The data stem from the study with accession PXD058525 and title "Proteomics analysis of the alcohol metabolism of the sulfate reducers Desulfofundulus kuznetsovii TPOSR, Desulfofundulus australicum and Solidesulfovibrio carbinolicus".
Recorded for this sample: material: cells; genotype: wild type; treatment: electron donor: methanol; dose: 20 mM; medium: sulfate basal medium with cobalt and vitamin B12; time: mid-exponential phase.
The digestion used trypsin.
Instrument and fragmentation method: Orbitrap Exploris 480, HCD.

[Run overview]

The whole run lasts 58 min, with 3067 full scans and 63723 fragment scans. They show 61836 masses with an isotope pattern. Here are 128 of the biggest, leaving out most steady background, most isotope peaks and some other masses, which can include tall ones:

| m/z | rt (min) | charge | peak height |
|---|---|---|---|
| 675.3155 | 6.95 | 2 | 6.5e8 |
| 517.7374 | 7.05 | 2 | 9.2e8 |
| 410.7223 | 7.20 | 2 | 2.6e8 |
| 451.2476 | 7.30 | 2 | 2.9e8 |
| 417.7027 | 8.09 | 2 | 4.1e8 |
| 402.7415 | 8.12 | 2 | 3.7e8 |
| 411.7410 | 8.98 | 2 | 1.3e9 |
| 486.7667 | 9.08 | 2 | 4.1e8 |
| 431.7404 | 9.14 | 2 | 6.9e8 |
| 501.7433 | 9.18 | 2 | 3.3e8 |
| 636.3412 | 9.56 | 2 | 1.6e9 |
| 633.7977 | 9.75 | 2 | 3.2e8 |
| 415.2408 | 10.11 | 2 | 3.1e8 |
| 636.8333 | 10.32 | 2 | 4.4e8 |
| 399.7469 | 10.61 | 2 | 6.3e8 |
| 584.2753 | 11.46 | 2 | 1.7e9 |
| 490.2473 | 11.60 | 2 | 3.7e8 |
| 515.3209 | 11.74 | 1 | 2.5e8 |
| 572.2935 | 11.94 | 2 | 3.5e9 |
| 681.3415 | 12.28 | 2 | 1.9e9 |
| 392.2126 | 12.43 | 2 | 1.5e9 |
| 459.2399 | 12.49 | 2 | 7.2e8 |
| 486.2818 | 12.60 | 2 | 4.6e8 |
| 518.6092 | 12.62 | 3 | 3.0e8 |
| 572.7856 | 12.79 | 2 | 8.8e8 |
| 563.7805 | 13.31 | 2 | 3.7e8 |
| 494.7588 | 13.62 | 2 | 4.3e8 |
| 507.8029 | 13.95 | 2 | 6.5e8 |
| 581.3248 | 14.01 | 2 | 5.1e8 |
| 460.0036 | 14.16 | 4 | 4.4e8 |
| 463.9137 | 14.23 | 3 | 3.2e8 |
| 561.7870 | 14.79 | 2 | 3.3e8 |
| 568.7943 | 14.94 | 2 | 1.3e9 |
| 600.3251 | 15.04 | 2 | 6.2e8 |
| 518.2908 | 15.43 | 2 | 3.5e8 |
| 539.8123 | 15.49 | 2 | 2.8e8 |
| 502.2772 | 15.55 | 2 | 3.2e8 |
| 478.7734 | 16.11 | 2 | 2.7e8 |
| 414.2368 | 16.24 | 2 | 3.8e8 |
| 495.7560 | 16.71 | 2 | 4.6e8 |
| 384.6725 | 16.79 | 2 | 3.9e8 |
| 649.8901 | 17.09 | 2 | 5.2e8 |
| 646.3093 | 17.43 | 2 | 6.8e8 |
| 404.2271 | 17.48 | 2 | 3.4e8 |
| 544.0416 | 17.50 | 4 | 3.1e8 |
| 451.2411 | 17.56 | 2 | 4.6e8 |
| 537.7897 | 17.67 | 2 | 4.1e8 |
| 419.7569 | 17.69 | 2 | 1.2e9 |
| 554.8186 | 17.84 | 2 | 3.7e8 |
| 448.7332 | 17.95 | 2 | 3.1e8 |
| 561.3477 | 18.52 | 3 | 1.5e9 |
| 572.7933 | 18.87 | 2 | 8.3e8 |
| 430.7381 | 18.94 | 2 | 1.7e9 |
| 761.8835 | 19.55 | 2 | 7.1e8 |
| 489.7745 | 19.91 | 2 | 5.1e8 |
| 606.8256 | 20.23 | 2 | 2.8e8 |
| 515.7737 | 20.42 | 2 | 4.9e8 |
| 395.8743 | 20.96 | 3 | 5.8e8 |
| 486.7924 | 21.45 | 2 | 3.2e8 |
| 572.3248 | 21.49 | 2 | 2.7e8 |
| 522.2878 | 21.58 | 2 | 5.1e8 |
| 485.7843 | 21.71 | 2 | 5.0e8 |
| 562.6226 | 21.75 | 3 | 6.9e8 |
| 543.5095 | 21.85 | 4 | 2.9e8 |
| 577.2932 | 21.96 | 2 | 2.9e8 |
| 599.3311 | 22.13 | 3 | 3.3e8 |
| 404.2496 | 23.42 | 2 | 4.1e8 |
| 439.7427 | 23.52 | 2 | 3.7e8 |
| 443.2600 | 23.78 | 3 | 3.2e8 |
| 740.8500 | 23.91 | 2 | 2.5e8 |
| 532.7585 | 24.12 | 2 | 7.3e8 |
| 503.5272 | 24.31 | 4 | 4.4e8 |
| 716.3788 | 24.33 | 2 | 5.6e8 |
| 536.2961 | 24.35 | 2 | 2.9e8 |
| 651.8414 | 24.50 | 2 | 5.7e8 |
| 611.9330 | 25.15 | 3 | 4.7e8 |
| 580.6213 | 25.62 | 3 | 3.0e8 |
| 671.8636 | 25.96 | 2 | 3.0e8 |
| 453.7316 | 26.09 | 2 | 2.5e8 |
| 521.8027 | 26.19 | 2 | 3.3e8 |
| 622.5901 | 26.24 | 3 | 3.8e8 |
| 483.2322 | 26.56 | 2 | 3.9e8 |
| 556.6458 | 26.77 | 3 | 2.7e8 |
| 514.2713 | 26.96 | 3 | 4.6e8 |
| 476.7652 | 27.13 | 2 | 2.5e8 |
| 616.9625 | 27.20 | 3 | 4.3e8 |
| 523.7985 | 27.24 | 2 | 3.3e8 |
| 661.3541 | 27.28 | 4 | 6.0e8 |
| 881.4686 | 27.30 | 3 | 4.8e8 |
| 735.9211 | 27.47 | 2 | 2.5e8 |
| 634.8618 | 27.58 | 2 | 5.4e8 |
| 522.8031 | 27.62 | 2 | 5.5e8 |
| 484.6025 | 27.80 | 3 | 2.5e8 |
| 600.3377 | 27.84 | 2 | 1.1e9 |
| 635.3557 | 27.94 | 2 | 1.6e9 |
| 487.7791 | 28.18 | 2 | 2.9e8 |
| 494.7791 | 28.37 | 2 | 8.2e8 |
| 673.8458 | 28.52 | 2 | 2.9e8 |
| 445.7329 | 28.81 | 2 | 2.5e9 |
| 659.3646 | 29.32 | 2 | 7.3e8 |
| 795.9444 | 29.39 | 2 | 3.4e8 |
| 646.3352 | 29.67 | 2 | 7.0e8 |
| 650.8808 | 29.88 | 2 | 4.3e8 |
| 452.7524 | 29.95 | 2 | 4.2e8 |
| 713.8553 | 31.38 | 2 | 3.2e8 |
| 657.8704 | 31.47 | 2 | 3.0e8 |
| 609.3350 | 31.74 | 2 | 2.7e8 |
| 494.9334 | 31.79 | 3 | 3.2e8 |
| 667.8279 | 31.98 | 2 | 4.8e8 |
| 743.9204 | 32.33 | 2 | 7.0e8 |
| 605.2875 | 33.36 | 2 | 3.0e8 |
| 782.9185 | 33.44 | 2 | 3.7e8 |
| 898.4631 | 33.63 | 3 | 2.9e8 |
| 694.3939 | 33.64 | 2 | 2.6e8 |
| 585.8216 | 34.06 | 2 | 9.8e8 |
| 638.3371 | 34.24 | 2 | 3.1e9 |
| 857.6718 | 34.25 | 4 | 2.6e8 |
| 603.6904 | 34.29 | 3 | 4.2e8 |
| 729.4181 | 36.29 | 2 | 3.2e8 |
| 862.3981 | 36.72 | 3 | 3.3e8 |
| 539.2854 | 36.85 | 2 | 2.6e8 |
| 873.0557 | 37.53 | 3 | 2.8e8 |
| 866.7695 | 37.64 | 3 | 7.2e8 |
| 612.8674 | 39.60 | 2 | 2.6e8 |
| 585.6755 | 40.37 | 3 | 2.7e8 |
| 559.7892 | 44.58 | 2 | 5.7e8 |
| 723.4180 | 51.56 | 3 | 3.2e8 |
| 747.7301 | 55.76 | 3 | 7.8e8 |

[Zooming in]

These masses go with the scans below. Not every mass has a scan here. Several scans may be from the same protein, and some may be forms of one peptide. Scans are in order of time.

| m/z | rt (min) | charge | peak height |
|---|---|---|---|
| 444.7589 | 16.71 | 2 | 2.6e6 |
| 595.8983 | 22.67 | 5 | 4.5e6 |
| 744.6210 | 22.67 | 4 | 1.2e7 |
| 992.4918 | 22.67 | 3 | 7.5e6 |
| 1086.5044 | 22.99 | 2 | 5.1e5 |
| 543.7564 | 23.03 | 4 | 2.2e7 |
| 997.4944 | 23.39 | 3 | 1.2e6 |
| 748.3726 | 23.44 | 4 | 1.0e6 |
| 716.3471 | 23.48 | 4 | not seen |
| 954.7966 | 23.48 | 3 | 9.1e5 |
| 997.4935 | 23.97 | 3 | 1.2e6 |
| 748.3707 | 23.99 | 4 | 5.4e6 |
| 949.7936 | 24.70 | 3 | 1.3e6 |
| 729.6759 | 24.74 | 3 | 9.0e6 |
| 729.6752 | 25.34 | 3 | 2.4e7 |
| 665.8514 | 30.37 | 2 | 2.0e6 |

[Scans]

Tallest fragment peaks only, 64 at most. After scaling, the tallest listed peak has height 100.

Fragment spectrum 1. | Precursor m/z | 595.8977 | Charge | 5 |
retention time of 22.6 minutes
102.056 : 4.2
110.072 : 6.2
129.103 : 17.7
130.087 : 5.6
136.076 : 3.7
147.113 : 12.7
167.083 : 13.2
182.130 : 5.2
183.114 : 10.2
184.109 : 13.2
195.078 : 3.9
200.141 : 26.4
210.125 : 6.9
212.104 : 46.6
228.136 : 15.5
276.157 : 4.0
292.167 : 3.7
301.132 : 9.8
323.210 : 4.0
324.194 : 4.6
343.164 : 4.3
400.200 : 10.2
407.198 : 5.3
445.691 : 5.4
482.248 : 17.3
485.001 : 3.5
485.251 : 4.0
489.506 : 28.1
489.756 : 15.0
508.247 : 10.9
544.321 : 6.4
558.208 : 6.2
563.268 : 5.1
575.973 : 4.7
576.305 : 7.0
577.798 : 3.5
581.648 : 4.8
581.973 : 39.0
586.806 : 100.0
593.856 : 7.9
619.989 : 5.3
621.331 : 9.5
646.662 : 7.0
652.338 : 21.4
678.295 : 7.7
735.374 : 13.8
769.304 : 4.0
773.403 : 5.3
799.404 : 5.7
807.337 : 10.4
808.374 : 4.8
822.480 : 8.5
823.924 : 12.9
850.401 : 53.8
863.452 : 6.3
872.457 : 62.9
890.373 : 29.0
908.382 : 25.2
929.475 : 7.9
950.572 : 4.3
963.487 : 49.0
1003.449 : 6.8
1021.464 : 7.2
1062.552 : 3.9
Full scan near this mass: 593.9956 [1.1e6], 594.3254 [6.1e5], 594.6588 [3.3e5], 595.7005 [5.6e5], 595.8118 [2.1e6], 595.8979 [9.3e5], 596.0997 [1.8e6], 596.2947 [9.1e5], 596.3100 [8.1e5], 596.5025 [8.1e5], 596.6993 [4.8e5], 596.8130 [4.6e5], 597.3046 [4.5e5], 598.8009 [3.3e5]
Assignment: YHVYDETIPNPTDEN(deam)VHKGVEVYKK
Confidence in the match: 95%
Protein: L-threonine dehydrogenase (C3Y92_00550, A0A4P6HFU0, Solidesulfovibrio carbinolicus)
Interpreted peaks:
ion	m/z
immonium E	102.056
immonium H	110.072
y1-H2O	129.103
y1-NH3	130.087
immonium Y	136.076
y1	147.113
b2	301.132
b3	400.200
b7-H2O++	445.691
y9++	544.321
internal PTDEN(deam)	558.208
b4	563.268
y15+++	581.973
y10++	593.856
y16+++	619.989
y17+++	652.338
b5	678.295
y13++	773.403
b6	807.337
y7	822.480
y14++	823.924
y15-H2O++	863.452
y15++	872.457
b7-H2O	890.373
b7	908.382
y16++	929.475
y8	950.572
b8-H2O	1003.449
b8	1021.464

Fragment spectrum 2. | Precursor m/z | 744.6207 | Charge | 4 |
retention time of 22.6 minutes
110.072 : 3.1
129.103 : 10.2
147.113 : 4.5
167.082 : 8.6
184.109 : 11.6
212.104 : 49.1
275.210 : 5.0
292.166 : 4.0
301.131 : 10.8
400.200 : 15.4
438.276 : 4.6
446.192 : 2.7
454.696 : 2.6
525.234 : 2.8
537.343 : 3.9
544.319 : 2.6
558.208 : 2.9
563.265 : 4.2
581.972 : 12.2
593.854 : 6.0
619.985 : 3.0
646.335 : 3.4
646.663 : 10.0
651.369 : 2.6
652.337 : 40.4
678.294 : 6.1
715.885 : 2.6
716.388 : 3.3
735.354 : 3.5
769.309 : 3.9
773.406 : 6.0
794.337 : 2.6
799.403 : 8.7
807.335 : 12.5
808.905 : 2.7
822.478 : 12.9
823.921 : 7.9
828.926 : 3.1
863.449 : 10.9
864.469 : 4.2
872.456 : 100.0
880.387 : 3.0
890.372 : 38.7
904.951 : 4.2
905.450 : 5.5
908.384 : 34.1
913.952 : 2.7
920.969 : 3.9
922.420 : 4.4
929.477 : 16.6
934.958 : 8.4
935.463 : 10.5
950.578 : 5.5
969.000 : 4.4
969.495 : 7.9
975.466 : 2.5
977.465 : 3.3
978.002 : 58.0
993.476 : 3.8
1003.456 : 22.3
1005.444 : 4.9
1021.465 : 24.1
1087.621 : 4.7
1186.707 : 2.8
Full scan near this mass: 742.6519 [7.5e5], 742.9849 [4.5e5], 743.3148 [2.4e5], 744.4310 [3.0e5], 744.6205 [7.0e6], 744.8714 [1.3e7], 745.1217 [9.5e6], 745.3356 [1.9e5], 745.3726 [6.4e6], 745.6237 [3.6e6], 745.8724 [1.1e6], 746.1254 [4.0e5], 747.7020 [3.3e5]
The same neutral mass as scan 1, at another charge and at about the same time. Shared peaks include that scan's y10++, y13++, y14++, y15++, y15+++, y16++, y16+++ and y17+++.
Assignment: YHVYDETIPNPTDEN(deam)VHKGVEVYKK
Confidence in the match: 99%
Protein: L-threonine dehydrogenase (C3Y92_00550, A0A4P6HFU0, Solidesulfovibrio carbinolicus)
Interpreted peaks:
ion	m/z
immonium H	110.072
y1-H2O	129.103
y1	147.113
internal PN-CO	184.109
internal PN	212.104
y2	275.210
internal YK	292.166
b2	301.131
b3	400.200
y3	438.276
b7++	454.696
internal PNPTD	525.234
y4	537.343
y9++	544.319
internal PTDEN(deam)	558.208
b4	563.265
y15+++	581.972
y10++	593.854
y16+++	619.985
y11++	651.369
y17+++	652.337
b5	678.294
y12++	715.885
y12++ 13C	716.388
y13++	773.406
b6	807.335
y7	822.478
y14++	823.921
y15-H2O++	863.449
y15++	872.456
a7	880.387
b7-H2O	890.372
b7	908.384
y16-NH3++	920.969
y16++	929.477
y8	950.578
y17-H2O++	969.000
y17-NH3++	969.495
y17++	978.002
a8	993.476
b8-H2O	1003.456
b8	1021.465
y9	1087.621
y10	1186.707

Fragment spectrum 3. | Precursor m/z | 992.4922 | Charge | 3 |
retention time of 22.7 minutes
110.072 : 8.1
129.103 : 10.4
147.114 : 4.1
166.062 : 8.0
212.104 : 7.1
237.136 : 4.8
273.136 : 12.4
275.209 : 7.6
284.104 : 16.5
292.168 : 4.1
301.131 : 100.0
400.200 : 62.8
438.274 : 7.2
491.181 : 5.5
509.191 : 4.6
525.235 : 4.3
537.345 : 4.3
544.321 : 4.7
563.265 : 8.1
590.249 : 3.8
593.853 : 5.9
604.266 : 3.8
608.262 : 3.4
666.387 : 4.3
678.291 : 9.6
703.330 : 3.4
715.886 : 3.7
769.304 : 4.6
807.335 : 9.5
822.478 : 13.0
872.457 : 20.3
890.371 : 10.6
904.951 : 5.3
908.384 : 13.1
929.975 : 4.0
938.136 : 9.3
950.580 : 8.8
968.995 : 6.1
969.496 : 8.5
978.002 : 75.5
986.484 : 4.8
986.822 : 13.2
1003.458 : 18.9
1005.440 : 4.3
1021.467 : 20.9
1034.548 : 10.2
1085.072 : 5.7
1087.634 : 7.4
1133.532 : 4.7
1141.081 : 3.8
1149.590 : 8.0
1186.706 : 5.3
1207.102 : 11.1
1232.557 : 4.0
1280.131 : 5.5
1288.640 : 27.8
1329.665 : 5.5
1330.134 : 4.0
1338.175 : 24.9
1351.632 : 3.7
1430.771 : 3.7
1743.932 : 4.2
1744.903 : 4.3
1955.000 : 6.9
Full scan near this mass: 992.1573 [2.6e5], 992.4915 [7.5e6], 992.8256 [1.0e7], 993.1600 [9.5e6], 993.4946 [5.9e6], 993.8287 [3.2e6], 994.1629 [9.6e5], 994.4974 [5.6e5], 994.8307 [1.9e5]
Same neutral mass as scan 2, in a different charge state and at about the same time. Shared peaks include that scan's y8, y9, y9++, y10, y10++, y12++, y15++ and y17++.
Assignment: YHVYDETIPNPTDEN(deam)VHKGVEVYKK
Confidence in the match: 98%
Protein: L-threonine dehydrogenase (C3Y92_00550, A0A4P6HFU0, Solidesulfovibrio carbinolicus)
Interpreted peaks:
ion	m/z
immonium H	110.072
y1-H2O	129.103
y1	147.114
internal PN	212.104
internal HV	237.136
a2	273.136
y2	275.209
internal YK	292.168
b2	301.131
b3	400.200
y3	438.274
internal YDET	509.191
internal PNPTD	525.235
y4	537.345
y9++	544.321
b4	563.265
y10++	593.853
y5	666.387
b5	678.291
y12++	715.886
b6	807.335
y7	822.478
y15++	872.457
b7-H2O	890.371
b7	908.384
y24+++	938.136
y8	950.580
y17-H2O++	968.995
y17-NH3++	969.496
y17++	978.002
prec-H2O+++	986.484
prec-NH3+++	986.822
b8-H2O	1003.458
b8	1021.467
y18++	1034.548
y19++	1085.072
y9	1087.634
y20-NH3++	1141.081
y20++	1149.590
y10	1186.706
y21++	1207.102
b10	1232.557
y22-NH3++	1280.131
y22++	1288.640
y23-NH3++	1329.665
y23++	1338.175
y12	1430.771
y17	1955.000

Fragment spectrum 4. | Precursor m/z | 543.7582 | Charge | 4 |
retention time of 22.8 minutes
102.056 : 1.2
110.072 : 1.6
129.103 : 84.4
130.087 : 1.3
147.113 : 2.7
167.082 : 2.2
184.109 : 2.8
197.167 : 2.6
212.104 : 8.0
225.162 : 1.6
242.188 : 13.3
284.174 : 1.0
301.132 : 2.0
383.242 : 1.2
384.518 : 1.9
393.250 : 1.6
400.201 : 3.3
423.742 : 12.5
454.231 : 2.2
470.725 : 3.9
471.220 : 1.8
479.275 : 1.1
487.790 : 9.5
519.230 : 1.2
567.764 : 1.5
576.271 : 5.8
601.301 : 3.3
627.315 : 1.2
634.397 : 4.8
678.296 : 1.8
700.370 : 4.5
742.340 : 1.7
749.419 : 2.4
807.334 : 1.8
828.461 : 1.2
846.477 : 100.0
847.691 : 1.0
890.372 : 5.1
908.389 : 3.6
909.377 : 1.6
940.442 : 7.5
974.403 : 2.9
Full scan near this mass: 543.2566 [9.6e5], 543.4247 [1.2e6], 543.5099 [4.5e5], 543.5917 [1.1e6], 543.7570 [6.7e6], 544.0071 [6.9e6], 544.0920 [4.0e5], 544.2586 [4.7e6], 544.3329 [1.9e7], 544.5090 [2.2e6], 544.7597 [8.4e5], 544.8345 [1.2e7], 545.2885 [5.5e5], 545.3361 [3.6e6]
Relative to scan 1, the neutral mass is about 803.45 Da lighter. Recurring here: scan 1's b2, b3, b5, b6, b7 and y1. Moved by the same mass, divided by the ion's charge: scan 1's y15++ to 470.725 (y8++ here), y17+++ to 384.518 (y10+++ here).
Assignment: YHVYDETIPNPTDEN(deam)VHK
Confidence in the match: 95%
Protein: L-threonine dehydrogenase (C3Y92_00550, A0A4P6HFU0, Solidesulfovibrio carbinolicus)
Interpreted peaks:
ion	m/z
immonium E	102.056
immonium H	110.072
y1-H2O	129.103
y1-NH3	130.087
y1	147.113
y2	284.174
b2	301.132
y3	383.242
y10+++	384.518
b3	400.201
y8++	470.725
y9-NH3++	519.230
y10-NH3++	567.764
y10++	576.271
y5	627.315
b5	678.296
y6	742.340
b6	807.334
b7-H2O	890.372
b7	908.389
y8	940.442

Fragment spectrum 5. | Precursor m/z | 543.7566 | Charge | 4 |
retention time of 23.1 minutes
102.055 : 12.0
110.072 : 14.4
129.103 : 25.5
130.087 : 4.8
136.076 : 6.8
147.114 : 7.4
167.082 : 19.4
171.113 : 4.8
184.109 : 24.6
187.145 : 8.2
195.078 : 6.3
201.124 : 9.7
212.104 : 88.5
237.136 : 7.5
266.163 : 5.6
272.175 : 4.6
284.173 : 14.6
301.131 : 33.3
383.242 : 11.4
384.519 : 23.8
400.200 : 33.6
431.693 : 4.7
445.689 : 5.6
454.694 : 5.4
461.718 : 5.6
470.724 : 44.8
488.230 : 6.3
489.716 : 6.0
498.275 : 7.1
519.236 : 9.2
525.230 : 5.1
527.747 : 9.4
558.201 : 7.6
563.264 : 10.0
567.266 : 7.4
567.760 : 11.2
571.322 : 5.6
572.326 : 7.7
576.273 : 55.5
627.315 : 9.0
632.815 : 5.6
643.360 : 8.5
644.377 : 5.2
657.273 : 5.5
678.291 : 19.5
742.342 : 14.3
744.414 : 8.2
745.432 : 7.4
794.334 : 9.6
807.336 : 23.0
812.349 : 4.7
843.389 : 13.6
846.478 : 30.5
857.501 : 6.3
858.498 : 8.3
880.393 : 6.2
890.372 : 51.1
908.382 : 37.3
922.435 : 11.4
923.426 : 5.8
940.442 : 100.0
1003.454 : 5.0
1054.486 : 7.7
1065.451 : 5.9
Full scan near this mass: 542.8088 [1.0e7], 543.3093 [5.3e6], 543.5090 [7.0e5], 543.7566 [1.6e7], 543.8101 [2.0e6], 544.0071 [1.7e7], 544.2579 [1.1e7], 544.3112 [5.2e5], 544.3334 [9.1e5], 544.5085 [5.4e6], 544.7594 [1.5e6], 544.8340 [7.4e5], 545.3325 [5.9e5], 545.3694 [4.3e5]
Same precursor as scan 4 and at about the same time. The peaks in common include that scan's y2, y3, y5, y6, y8, y8++, y10++ and y10+++.
Assignment: YHVYDETIPNPTDEN(deam)VHK
Confidence in the match: 98%
Protein: L-threonine dehydrogenase (C3Y92_00550, A0A4P6HFU0, Solidesulfovibrio carbinolicus)
Interpreted peaks:
ion	m/z
immonium E	102.055
immonium H	110.072
y1-H2O	129.103
y1-NH3	130.087
immonium Y	136.076
y1	147.114
internal PN-CO	184.109
internal PN	212.104
internal HV	237.136
y2-H2O	266.163
y2	284.173
b2	301.131
y3	383.242
y10+++	384.519
b3	400.200
b7-H2O++	445.689
b7++	454.694
y8-H2O++	461.718
y8++	470.724
y4	498.275
y9-NH3++	519.236
internal PNPTD	525.230
y9++	527.747
b4	563.264
y10-H2O++	567.266
y10-NH3++	567.760
y10++	576.273
y5	627.315
y11++	632.815
internal PTDEN(deam)V	657.273
b5	678.291
y6	742.342
b6	807.336
y7	843.389
a7	880.393
b7-H2O	890.372
b7	908.382
y8-H2O	922.435
y8	940.442
b8-H2O	1003.454
y9	1054.486

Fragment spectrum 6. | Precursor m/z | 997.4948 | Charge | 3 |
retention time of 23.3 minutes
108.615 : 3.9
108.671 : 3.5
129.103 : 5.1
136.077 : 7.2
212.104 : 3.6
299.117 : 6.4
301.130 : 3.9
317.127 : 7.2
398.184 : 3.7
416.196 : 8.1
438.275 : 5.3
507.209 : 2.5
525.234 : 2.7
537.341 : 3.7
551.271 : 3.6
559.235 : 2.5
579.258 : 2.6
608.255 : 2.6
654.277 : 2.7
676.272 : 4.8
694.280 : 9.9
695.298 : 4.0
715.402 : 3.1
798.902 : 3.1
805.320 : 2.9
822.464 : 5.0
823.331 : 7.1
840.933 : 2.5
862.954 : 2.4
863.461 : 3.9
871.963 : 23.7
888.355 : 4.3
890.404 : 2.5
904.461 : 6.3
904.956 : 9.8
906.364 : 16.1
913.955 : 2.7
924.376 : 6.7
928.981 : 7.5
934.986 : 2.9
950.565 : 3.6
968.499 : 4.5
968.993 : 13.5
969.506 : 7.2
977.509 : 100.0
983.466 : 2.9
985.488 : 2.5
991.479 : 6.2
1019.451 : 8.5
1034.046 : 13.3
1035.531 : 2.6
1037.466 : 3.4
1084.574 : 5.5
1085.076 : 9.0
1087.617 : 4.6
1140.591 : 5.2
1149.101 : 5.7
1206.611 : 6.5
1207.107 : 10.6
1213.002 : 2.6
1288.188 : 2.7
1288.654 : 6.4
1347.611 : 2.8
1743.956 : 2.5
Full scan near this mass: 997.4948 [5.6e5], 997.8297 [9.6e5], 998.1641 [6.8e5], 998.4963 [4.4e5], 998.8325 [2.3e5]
Compared with scan 3, the neutral mass is about 15.01 Da heavier. Recurring here: scan 3's y3, y4, y7, y8 and y9.
Assignment: YH(ox)VYDETIPNPTDENVHKGVEVYKK
Confidence in the match: 70%
Not ruled out: something else (prob. 30%)
Protein: L-threonine dehydrogenase (C3Y92_00550, A0A4P6HFU0, Solidesulfovibrio carbinolicus), if the peptide is right
Interpreted peaks:
ion	m/z
y1-H2O	129.103
immonium Y	136.077
internal PN	212.104
b2-H2O	299.117
b2	317.127
b3-H2O	398.184
b3	416.196
y3	438.275
internal VYDE	507.209
internal PNPTD	525.234
y4	537.341
b4	579.258
internal PNPTDE	654.277
b5-H2O	676.272
b5	694.280
y12++	715.402
b6-H2O	805.320
y7	822.464
b6	823.331
y15-H2O++	862.954
y15-NH3++	863.461
y15++	871.963
b7-H2O	906.364
b7	924.376
y16++	928.981
y8	950.565
y17-H2O++	968.499
y17-NH3++	968.993
y17++	977.509
prec-H2O+++	991.479
b8-H2O	1019.451
y18++	1034.046
b8	1037.466
y19++	1084.574
y19++ 13C	1085.076
y9	1087.617
y20-NH3++	1140.591
y20++	1149.101
y21++	1206.611
y21++ 13C	1207.107

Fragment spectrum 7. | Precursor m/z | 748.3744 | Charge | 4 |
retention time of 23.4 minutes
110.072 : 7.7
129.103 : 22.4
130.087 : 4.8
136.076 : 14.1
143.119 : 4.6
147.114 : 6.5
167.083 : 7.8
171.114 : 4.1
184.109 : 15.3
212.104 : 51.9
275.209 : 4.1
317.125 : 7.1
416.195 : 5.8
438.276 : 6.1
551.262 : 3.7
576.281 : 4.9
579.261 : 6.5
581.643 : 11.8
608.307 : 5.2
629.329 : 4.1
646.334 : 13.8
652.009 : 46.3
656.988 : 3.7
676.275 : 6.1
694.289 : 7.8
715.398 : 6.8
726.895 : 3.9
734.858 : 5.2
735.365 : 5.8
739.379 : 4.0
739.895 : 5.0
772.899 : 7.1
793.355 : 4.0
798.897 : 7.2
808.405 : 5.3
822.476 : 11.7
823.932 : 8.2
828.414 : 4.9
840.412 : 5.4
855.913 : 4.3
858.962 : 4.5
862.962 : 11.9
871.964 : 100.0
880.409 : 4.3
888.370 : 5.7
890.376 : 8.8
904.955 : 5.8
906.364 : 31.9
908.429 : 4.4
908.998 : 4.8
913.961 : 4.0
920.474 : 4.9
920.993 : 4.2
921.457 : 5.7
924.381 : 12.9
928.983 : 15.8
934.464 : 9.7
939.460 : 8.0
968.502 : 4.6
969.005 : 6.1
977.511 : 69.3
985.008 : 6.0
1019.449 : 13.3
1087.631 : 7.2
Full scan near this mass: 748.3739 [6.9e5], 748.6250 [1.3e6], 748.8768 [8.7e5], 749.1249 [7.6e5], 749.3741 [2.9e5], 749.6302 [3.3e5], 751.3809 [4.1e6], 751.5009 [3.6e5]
Relative to scan 3, the neutral mass is about 15.01 Da heavier. Shared peaks include that scan's y1, y2, y3, y7 and y9.
Assignment: YH(ox)VYDETIPNPTDENVHKGVEVYKK
Confidence in the match: 75%
Not ruled out: something else (prob. 25%)
Protein: L-threonine dehydrogenase (C3Y92_00550, A0A4P6HFU0, Solidesulfovibrio carbinolicus), if the peptide is right
Interpreted peaks:
ion	m/z
immonium H	110.072
y1-H2O	129.103
y1-NH3	130.087
immonium Y	136.076
y1	147.114
internal PN-CO	184.109
internal PN	212.104
y2	275.209
b2	317.125
b3	416.195
y3	438.276
a4	551.262
b4	579.261
y15+++	581.643
y17+++	652.009
b5-H2O	676.275
b5	694.289
y12++	715.398
y7	822.476
y15-H2O++	862.962
y15++	871.964
b7-H2O	906.364
y16-NH3++	920.474
b7	924.381
y16++	928.983
y17-H2O++	968.502
y17-NH3++	969.005
y17++	977.511
b8-H2O	1019.449
y9	1087.631

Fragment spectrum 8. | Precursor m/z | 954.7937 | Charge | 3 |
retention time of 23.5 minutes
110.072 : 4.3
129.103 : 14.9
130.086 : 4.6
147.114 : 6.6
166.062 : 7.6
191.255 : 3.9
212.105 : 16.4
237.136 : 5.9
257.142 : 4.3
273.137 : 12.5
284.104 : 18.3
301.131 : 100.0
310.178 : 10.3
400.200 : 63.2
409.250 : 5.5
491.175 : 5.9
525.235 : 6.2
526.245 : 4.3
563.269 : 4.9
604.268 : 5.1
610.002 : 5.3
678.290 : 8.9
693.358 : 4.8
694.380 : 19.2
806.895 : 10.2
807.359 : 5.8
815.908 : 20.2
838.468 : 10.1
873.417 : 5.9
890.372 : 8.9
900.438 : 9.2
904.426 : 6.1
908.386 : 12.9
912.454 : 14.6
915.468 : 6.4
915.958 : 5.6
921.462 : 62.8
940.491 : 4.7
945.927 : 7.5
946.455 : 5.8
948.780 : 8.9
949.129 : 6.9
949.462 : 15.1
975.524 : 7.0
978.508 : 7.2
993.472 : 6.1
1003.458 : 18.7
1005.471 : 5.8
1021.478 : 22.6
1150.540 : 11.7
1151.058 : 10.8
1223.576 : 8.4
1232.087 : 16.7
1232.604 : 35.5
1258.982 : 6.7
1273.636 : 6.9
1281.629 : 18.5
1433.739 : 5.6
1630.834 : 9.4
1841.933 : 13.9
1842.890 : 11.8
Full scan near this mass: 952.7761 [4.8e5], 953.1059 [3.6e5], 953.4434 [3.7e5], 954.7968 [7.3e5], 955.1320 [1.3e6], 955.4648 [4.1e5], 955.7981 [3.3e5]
Relative to scan 1, this peptide measures about 113.09 Da lighter. The peaks in common include scan 1's b2, b3, b4, b5, b7, b8 and y1. Shifted by that mass, divided by the ion's charge: that scan's y15++ to 815.908 (y14++ here).
Assignment: YHVYDETIPNPTDENVH(ox)KGVEVYK
Confidence in the match: 60%
Not ruled out: something else (prob. 40%)
Protein: L-threonine dehydrogenase (C3Y92_00550, A0A4P6HFU0, Solidesulfovibrio carbinolicus), if the peptide is right
Interpreted peaks:
ion	m/z
immonium H	110.072
y1-H2O	129.103
y1-NH3	130.086
y1	147.114
internal PN	212.105
internal HV	237.136
a2	273.137
b2	301.131
y2	310.178
b3	400.200
y3	409.250
internal PNPTD	525.235
b4	563.269
b5	678.290
y6	694.380
y14-H2O++	806.895
y14++	815.908
b7-H2O	890.372
y23+++	900.438
b7	908.386
y16-H2O++	912.454
y16++	921.462
prec-H2O+++	948.780
prec-NH3+++	949.129
prec-NH3+++ 13C	949.462
y8	975.524
a8	993.472
b8-H2O	1003.458
b8	1021.478
y20++	1150.540
y21-NH3++	1223.576
y21++	1232.087
y22++	1281.629
y14	1630.834
y16	1841.933

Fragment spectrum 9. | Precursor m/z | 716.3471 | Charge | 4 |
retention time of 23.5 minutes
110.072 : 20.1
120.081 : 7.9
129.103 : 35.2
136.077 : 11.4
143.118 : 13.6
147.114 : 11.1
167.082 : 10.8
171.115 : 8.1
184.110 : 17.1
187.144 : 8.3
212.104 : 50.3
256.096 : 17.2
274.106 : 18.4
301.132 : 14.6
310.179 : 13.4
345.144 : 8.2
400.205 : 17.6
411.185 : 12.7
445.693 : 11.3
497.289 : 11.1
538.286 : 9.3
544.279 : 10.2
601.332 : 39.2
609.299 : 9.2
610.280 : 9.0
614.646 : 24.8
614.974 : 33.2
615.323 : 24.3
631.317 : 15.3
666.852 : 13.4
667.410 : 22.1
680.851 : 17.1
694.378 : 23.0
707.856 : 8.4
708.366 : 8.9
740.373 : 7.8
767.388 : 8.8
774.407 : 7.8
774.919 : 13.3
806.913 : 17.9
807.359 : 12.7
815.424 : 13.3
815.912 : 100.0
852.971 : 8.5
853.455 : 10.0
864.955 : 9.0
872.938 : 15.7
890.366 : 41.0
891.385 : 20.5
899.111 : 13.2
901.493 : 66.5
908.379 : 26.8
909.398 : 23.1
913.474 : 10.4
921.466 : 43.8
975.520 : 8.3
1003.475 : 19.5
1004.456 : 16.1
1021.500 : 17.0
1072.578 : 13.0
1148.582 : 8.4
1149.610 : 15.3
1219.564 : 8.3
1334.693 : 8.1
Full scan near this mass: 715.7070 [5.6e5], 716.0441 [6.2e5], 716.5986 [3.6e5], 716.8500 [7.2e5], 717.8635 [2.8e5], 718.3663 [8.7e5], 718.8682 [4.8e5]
Relative to scan 1, the neutral mass is about 113.09 Da lighter. Shared peaks include scan 1's b2, b3, b7 and y1. Shifted by that mass, divided by the ion's charge: scan 1's y14++ to 767.388 (y13++ here), y15++ to 815.912 (y14++ here), y15+++ to 544.279 (y14+++ here), y16++ to 872.938 (y15++ here), y17+++ to 614.646 (y16+++ here).
Assignment: YHVYDETIPNPTDENVH(ox)KGVEVYK
Confidence in the match: 70%
Not ruled out: something else (prob. 30%)
Protein: L-threonine dehydrogenase (C3Y92_00550, A0A4P6HFU0, Solidesulfovibrio carbinolicus), if the peptide is right
Interpreted peaks:
ion	m/z
immonium H	110.072
y1-H2O	129.103
immonium Y	136.077
y1	147.114
b2	301.132
y2	310.179
b3	400.205
b7-H2O++	445.693
y4	538.286
y14+++	544.279
y16+++	614.646
y6	694.378
y12-H2O++	707.856
y13++	767.388
y14-H2O++	806.913
y14++	815.912
y15++	872.938
b7-H2O	890.366
b7	908.379
y16++	921.466
y8	975.520
b8-H2O	1003.475

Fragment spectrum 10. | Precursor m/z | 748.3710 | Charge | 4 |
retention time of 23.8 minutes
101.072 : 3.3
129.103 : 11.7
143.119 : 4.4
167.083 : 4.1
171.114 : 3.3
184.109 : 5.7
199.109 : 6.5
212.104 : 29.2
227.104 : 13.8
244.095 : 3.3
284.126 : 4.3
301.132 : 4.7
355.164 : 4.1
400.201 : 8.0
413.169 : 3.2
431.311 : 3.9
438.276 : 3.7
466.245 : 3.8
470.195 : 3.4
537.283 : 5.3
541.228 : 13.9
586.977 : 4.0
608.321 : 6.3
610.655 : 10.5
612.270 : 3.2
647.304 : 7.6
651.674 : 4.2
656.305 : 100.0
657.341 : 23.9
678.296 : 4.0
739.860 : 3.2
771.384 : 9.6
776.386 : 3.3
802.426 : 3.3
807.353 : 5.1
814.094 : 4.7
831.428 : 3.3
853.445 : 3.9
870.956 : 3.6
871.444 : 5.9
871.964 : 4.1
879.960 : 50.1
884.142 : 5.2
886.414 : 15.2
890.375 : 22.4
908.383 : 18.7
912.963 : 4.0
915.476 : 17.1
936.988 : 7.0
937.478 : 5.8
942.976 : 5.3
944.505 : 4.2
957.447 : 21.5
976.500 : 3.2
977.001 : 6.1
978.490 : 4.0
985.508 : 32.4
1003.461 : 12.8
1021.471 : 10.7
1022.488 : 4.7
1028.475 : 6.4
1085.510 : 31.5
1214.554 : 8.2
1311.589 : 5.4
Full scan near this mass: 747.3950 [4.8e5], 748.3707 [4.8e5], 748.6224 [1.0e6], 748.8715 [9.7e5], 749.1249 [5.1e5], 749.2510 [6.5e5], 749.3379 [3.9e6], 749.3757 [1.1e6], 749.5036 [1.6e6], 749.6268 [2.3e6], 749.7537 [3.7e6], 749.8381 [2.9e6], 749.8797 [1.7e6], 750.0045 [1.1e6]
Assignment: YHVYDETIPNPTDENVH(ox)KGVEVYKK
Confidence in the match: 30%
Not ruled out: something else (prob. 70%)
Protein: L-threonine dehydrogenase (C3Y92_00550, A0A4P6HFU0, Solidesulfovibrio carbinolicus), if the peptide is right
Interpreted peaks:
ion	m/z
y1-H2O	129.103
internal PT-CO	171.114
internal PN-CO	184.109
internal PT	199.109
internal PN	212.104
internal EN	244.095
b2	301.132
b3	400.201
y3	438.276
y15+++	586.977
b11-H2O++	656.305
y17+++	657.341
b5	678.296
y14++	831.428
y15-H2O++	870.956
y15-NH3++	871.444
y15++	879.960
b7-H2O	890.375
b7	908.383
y16++	936.988
y17-H2O++	976.500
y17-NH3++	977.001
y17++	985.508
b8-H2O	1003.461
b8	1021.471
b10-H2O	1214.554

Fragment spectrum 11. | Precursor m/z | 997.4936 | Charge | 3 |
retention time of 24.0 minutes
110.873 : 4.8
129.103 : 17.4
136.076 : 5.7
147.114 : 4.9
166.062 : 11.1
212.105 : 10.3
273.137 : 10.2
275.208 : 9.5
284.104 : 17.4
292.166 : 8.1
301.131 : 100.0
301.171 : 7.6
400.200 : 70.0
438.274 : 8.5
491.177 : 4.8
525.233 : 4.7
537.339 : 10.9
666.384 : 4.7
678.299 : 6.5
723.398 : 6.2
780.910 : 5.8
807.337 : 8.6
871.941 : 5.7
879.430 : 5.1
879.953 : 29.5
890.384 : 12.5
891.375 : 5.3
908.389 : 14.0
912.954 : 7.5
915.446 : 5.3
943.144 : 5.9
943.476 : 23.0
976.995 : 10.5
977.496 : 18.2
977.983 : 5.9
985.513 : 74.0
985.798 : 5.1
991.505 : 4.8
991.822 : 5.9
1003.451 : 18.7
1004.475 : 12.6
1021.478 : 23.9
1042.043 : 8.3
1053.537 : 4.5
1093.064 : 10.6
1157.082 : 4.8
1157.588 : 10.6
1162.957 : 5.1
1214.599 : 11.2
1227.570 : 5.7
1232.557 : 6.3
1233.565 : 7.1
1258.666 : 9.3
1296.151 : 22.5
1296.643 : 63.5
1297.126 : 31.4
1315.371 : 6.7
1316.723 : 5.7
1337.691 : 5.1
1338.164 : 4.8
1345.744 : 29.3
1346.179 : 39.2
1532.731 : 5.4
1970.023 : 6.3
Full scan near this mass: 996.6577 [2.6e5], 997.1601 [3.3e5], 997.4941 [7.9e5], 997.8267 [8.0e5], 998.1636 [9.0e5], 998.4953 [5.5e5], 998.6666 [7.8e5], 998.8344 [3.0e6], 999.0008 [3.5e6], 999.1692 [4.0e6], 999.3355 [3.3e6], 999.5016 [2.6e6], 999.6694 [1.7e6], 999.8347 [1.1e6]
Relative to scan 3, the neutral mass is about 15.00 Da heavier. Shared peaks include scan 3's b7, b8, b10, y1, y2, y3, y4 and y5. Moved by the same mass, divided by the ion's charge: that scan's y12++ to 723.398, y15++ to 879.953, y17 to 1970.023, y17++ to 985.513, y18++ to 1042.043.
Assignment: YHVYDETIPNPTDENVH(ox)KGVEVYKK
Confidence in the match: 65%
Not ruled out: something else (prob. 35%)
Protein: L-threonine dehydrogenase (C3Y92_00550, A0A4P6HFU0, Solidesulfovibrio carbinolicus), if the peptide is right
Interpreted peaks:
ion	m/z
y1-H2O	129.103
immonium Y	136.076
y1	147.114
internal PN	212.105
a2	273.137
y2	275.208
internal YK	292.166
b2	301.131
b3	400.200
y3	438.274
internal PNPTD	525.233
y4	537.339
y5	666.384
b5	678.299
y12++	723.398
y13++	780.910
b6	807.337
y15++	879.953
b7-H2O	890.384
b7	908.389
y24+++	943.144
y17-NH3++	976.995
y17-NH3++ 13C	977.496
y17++	985.513
prec-H2O+++	991.505
prec-NH3+++	991.822
b8-H2O	1003.451
b8	1021.478
y18++	1042.043
y20++	1157.082
y20++ 13C	1157.588
y21++	1214.599
b21++	1227.570
b10	1232.557
b10 13C	1233.565
y22++	1296.151
y22++ 13C	1296.643
y11	1316.723
y17	1970.023

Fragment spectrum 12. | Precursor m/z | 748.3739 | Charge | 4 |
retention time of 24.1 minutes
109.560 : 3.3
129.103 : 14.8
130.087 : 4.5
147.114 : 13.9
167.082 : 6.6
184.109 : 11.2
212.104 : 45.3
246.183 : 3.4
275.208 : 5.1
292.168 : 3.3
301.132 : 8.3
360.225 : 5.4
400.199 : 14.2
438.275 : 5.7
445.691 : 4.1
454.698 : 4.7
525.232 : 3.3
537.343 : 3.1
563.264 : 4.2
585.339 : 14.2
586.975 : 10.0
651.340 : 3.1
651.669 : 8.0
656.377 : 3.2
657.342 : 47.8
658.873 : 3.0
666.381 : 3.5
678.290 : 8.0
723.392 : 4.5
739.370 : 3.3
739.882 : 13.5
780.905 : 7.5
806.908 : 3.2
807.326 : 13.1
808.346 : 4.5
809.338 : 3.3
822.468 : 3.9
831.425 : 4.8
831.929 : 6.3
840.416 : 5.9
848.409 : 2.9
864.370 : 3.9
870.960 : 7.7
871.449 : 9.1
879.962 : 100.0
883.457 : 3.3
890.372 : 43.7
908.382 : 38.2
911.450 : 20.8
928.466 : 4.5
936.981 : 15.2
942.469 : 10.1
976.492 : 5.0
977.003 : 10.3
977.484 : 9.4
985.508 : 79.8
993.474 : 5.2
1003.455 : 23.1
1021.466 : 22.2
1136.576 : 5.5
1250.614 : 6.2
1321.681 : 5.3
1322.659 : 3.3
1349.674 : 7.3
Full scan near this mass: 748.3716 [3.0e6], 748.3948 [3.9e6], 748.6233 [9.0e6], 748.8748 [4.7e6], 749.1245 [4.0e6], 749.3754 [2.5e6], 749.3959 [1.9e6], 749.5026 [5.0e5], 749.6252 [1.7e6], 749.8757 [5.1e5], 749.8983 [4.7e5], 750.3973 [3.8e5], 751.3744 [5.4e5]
Against scan 3, this peptide measures about 15.01 Da heavier. Recurring here: scan 3's b7, b8, y1, y2, y3, y4, y5 and y7. Shifted by that mass, divided by the ion's charge: scan 3's y12++ to 723.392, y15++ to 879.962, y17++ to 985.508.
Assignment: YHVYDETIPNPTDENVH(ox)KGVEVYKK
Confidence in the match: 70%
Not ruled out: something else (prob. 30%)
Protein: L-threonine dehydrogenase (C3Y92_00550, A0A4P6HFU0, Solidesulfovibrio carbinolicus), if the peptide is right
Interpreted peaks:
ion	m/z
y1-H2O	129.103
y1-NH3	130.087
y1	147.114
internal PN-CO	184.109
internal PN	212.104
y2	275.208
internal YK	292.168
b2	301.132
b3	400.199
y3	438.275
b7-H2O++	445.691
b7++	454.698
internal PNPTD	525.232
y4	537.343
b4	563.264
y15+++	586.975
y17+++	657.342
y11++	658.873
y5	666.381
b5	678.290
y12++	723.392
y13++	780.905
b6	807.326
y7	822.468
y14++	831.425
y14++ 13C	831.929
y15-H2O++	870.960
y15-NH3++	871.449
y15++	879.962
b7-H2O	890.372
b7	908.382
y16-NH3++	928.466
y16++	936.981
y17-H2O++	976.492
y17-NH3++	977.003
y17++	985.508
a8	993.474
b8-H2O	1003.455
b8	1021.466

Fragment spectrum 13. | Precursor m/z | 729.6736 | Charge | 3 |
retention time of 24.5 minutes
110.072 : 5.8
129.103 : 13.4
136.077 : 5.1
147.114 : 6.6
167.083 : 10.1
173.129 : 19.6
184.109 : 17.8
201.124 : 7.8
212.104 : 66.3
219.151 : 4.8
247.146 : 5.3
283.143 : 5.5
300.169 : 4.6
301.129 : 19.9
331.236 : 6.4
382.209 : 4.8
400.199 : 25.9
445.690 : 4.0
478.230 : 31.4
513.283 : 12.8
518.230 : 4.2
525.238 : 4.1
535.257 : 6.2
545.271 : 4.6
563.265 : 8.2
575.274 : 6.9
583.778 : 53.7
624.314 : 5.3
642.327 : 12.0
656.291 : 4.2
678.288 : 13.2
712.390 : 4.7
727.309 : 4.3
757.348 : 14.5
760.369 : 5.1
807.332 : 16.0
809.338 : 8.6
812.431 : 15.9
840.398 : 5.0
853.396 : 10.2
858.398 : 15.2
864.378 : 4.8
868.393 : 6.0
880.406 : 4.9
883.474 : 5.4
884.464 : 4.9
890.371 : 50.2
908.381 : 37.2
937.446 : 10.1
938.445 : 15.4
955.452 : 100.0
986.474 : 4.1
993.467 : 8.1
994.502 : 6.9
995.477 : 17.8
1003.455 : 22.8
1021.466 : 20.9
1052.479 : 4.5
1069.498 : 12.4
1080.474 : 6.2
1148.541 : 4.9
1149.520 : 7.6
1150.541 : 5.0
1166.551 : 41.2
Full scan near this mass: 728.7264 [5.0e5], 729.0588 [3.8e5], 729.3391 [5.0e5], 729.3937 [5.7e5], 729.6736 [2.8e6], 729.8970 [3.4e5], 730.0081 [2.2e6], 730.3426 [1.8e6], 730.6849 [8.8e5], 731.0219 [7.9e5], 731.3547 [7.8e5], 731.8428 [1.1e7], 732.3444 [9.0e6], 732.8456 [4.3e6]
Relative to scan 4, this peptide measures about 15.00 Da heavier. Recurring here: that scan's b2, b3, b5, b6, b7 and y1. Shifted by that mass, divided by the ion's charge: that scan's y6 to 757.348, y8 to 955.452, y8++ to 478.230, y10++ to 583.778.
Assignment: YHVYDETIPNPTDENVH(ox)K
Confidence in the match: 90%
Protein: L-threonine dehydrogenase (C3Y92_00550, A0A4P6HFU0, Solidesulfovibrio carbinolicus)
Interpreted peaks:
ion	m/z
immonium H	110.072
y1-H2O	129.103
immonium Y	136.077
y1	147.114
internal PN-CO	184.109
internal PN	212.104
y2-NH3	283.143
y2	300.169
b2	301.129
y3-NH3	382.209
b3	400.199
b7-H2O++	445.690
y8++	478.230
y4	513.283
y9++	535.257
b4	563.265
y10++	583.778
y5-H2O	624.314
y5	642.327
internal PTDENV	656.291
b5	678.288
y6	757.348
b6	807.332
y7-H2O	840.398
y7	858.398
b7-H2O	890.371
b7	908.381
y8-H2O	937.446
y8	955.452
a8	993.467
b8-H2O	1003.455
b8	1021.466
y9-NH3	1052.479
y9	1069.498
y10-H2O	1148.541
y10-NH3	1149.520
y10	1166.551

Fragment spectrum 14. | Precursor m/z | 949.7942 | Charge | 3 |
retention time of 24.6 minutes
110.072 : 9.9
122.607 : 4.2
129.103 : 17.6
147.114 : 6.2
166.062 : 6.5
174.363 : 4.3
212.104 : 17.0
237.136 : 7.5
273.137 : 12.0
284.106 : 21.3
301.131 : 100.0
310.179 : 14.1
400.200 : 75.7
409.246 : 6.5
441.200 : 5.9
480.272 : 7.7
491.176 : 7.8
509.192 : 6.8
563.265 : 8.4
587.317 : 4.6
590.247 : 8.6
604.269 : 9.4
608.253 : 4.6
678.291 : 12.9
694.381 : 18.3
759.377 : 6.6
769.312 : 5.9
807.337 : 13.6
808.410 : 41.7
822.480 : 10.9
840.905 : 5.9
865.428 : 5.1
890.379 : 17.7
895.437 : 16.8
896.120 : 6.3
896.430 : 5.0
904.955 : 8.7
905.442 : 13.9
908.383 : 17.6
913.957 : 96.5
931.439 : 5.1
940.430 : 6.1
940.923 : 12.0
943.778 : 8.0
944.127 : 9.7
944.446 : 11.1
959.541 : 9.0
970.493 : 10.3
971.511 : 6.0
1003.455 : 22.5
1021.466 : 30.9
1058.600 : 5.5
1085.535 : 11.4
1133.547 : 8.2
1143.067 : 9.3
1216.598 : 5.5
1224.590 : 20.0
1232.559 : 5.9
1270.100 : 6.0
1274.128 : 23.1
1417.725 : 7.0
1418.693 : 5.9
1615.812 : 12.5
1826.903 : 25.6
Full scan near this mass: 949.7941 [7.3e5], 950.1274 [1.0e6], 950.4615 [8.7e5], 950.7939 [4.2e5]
Against scan 1, this peptide measures about 128.09 Da lighter. Shared peaks include that scan's b2, b3, b4, b5, b6, b7, b8 and y1. Shifted by that mass, divided by the ion's charge: that scan's y7 to 694.381 (y6 here), y8 to 822.480 (y7 here), y9++ to 480.272 (y8++ here), y15++ to 808.410 (y14++ here), y16++ to 865.428 (y15++ here).
Assignment: YHVYDETIPNPTDEN(deam)VHKGVEVYK
Confidence in the match: 95%
Protein: L-threonine dehydrogenase (C3Y92_00550, A0A4P6HFU0, Solidesulfovibrio carbinolicus)
Interpreted peaks:
ion	m/z
immonium H	110.072
y1-H2O	129.103
y1	147.114
internal PN	212.104
internal HV	237.136
a2	273.137
b2	301.131
y2	310.179
b3	400.200
y3	409.246
y8++	480.272
internal YDET	509.192
b4	563.265
y10++	587.317
b5	678.291
y6	694.381
b6	807.337
y14++	808.410
y7	822.480
y15++	865.428
b7-H2O	890.379
y23+++	895.437
y16-H2O++	904.955
y16-NH3++	905.442
b7	908.383
y16++	913.957
prec-H2O+++	943.778
prec-NH3+++	944.127
y8	959.541
y17++	970.493
b8-H2O	1003.455
b8	1021.466
y9	1058.600
y19++	1085.535
y20++	1143.067
y21++	1224.590
b10	1232.559
y22++	1274.128
y14	1615.812
y16	1826.903

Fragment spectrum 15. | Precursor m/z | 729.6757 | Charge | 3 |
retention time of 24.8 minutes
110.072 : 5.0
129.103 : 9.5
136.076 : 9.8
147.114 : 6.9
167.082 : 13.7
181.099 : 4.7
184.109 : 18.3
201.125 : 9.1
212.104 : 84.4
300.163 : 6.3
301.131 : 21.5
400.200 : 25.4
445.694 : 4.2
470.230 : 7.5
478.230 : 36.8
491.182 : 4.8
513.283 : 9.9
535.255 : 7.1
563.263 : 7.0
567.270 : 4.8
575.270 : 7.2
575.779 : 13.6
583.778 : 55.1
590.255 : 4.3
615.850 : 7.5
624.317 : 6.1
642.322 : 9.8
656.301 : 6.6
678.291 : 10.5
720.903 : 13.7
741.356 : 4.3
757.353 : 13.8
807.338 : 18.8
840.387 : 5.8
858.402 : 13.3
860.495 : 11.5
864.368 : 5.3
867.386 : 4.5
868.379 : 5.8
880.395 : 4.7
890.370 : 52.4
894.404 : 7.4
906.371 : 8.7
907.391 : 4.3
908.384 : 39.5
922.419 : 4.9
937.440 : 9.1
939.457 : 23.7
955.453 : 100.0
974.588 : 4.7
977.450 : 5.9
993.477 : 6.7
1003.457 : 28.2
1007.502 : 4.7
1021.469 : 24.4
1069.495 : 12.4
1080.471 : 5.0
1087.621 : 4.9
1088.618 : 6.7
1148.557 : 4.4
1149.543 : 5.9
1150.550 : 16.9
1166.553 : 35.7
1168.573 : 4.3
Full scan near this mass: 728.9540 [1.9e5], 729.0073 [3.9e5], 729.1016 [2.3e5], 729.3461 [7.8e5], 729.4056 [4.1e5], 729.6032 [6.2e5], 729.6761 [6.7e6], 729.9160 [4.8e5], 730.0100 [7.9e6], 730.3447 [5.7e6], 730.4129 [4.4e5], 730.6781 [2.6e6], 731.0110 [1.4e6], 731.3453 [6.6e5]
The same precursor as scan 13 and at about the same time. Shared peaks include that scan's y6, y7, y8, y8++, y9, y9++, y10 and y10++.
Assignment: YHVYDETIPNPTDENVH(ox)K
Confidence in the match: 75%
Not ruled out: something else (prob. 25%)
Protein: L-threonine dehydrogenase (C3Y92_00550, A0A4P6HFU0, Solidesulfovibrio carbinolicus), if the peptide is right
Interpreted peaks:
ion	m/z
immonium H	110.072
y1-H2O	129.103
immonium Y	136.076
y1	147.114
internal PN-CO	184.109
internal PN	212.104
b2	301.131
b3	400.200
b7-H2O++	445.694
y8++	478.230
y4	513.283
y9++	535.255
b4	563.263
y10-NH3++	575.270
y10++	583.778
y5-H2O	624.317
y5	642.322
b11-H2O++	656.301
b5	678.291
y6	757.353
b6	807.338
y7-H2O	840.387
y7	858.402
a7	880.395
b7-H2O	890.370
y15++	894.404
b7	908.384
y8-H2O	937.440
y8	955.453
a8	993.477
b8-H2O	1003.457
b8	1021.469
y9	1069.495
y10	1166.553

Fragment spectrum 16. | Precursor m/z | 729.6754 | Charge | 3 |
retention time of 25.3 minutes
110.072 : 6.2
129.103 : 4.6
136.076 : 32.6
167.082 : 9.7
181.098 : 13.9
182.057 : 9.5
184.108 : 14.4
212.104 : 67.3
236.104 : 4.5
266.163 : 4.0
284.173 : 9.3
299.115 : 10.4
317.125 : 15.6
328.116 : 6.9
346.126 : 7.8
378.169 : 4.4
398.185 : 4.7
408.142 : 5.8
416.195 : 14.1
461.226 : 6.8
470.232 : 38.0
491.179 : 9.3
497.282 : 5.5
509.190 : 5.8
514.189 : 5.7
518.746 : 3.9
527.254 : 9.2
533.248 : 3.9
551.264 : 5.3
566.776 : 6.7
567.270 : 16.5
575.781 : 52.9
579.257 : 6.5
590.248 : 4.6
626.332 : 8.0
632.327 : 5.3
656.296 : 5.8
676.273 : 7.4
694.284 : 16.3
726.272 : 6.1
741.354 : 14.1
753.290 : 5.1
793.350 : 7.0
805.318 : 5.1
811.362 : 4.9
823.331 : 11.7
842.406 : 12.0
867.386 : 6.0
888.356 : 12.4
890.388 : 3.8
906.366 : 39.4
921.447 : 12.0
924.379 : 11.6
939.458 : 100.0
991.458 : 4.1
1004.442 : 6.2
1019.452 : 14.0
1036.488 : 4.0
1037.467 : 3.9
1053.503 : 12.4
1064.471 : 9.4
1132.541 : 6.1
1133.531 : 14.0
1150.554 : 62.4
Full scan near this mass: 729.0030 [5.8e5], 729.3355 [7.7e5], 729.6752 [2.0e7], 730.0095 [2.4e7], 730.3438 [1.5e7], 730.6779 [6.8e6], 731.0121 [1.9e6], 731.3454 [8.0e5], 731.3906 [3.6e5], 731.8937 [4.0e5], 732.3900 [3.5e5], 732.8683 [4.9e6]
Assignment: YH(ox)VYDETIPNPTDENVHK
Confidence in the match: 75%
Not ruled out: something else (prob. 25%)
Protein: L-threonine dehydrogenase (C3Y92_00550, A0A4P6HFU0, Solidesulfovibrio carbinolicus), if the peptide is right
Interpreted peaks:
ion	m/z
immonium H	110.072
y1-H2O	129.103
immonium Y	136.076
internal PN-CO	184.108
internal PN	212.104
y2-H2O	266.163
y2	284.173
b2-H2O	299.115
b2	317.125
internal DET-H2O	328.116
internal DET	346.126
internal VYD	378.169
b3-H2O	398.185
internal YDE	408.142
b3	416.195
y8-H2O++	461.226
y8++	470.232
y4	497.282
internal YDET	509.190
y9-NH3++	518.746
y9++	527.254
a4	551.264
y10-H2O++	566.776
y10-NH3++	567.270
y10++	575.781
b4	579.257
y5	626.332
y11++	632.327
internal PTDENV	656.296
b5-H2O	676.273
b5	694.284
y6	741.354
b6-H2O	805.318
b6	823.331
y7	842.406
b7-H2O	906.366
y8-H2O	921.447
b7	924.379
y8	939.458
b8-H2O	1019.452
b8	1037.467
y9	1053.503
y10-H2O	1132.541
y10-NH3	1133.531
y10	1150.554

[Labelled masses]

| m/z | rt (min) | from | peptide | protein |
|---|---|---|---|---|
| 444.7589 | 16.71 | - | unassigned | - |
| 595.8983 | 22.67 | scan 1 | YHVYDETIPNPTDEN(deam)VHKGVEVYKK | L-threonine dehydrogenase (A0A4P6HFU0) |
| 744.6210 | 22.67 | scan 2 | YHVYDETIPNPTDEN(deam)VHKGVEVYKK | L-threonine dehydrogenase (A0A4P6HFU0) |
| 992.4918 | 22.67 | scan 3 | YHVYDETIPNPTDEN(deam)VHKGVEVYKK | L-threonine dehydrogenase (A0A4P6HFU0) |
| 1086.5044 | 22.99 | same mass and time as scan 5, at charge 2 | YHVYDETIPNPTDEN(deam)VHK | L-threonine dehydrogenase (A0A4P6HFU0) |
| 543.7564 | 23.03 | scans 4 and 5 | YHVYDETIPNPTDEN(deam)VHK | L-threonine dehydrogenase (A0A4P6HFU0) |
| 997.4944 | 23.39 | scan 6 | YH(ox)VYDETIPNPTDENVHKGVEVYKK (uncertain) | L-threonine dehydrogenase (A0A4P6HFU0), if the peptide is right |
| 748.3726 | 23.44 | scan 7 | YH(ox)VYDETIPNPTDENVHKGVEVYKK (uncertain) | L-threonine dehydrogenase (A0A4P6HFU0), if the peptide is right |
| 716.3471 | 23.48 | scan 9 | YHVYDETIPNPTDENVH(ox)KGVEVYK (uncertain) | L-threonine dehydrogenase (A0A4P6HFU0), if the peptide is right |
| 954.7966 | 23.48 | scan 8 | YHVYDETIPNPTDENVH(ox)KGVEVYK (uncertain) | L-threonine dehydrogenase (A0A4P6HFU0), if the peptide is right |
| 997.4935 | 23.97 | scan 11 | YHVYDETIPNPTDENVH(ox)KGVEVYKK (uncertain) | L-threonine dehydrogenase (A0A4P6HFU0), if the peptide is right |
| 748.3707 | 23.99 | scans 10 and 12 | YHVYDETIPNPTDENVH(ox)KGVEVYKK (uncertain) | L-threonine dehydrogenase (A0A4P6HFU0), if the peptide is right |
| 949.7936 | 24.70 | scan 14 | YHVYDETIPNPTDEN(deam)VHKGVEVYK | L-threonine dehydrogenase (A0A4P6HFU0) |
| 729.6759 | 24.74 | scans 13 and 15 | YHVYDETIPNPTDENVH(ox)K | L-threonine dehydrogenase (A0A4P6HFU0) |
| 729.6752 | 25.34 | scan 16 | YH(ox)VYDETIPNPTDENVHK (uncertain) | L-threonine dehydrogenase (A0A4P6HFU0), if the peptide is right |
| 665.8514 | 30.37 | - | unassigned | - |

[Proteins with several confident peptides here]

- Scans 1, 2, 3, 4, 5, 13 and 14: 3 peptides of L-threonine dehydrogenase (C3Y92_00550, A0A4P6HFU0, Solidesulfovibrio carbinolicus). These scans cover residues 66-90 of its 393 residues. Scans 6, 7, 8, 9, 10, 11, 12, 15 and 16 may belong here too.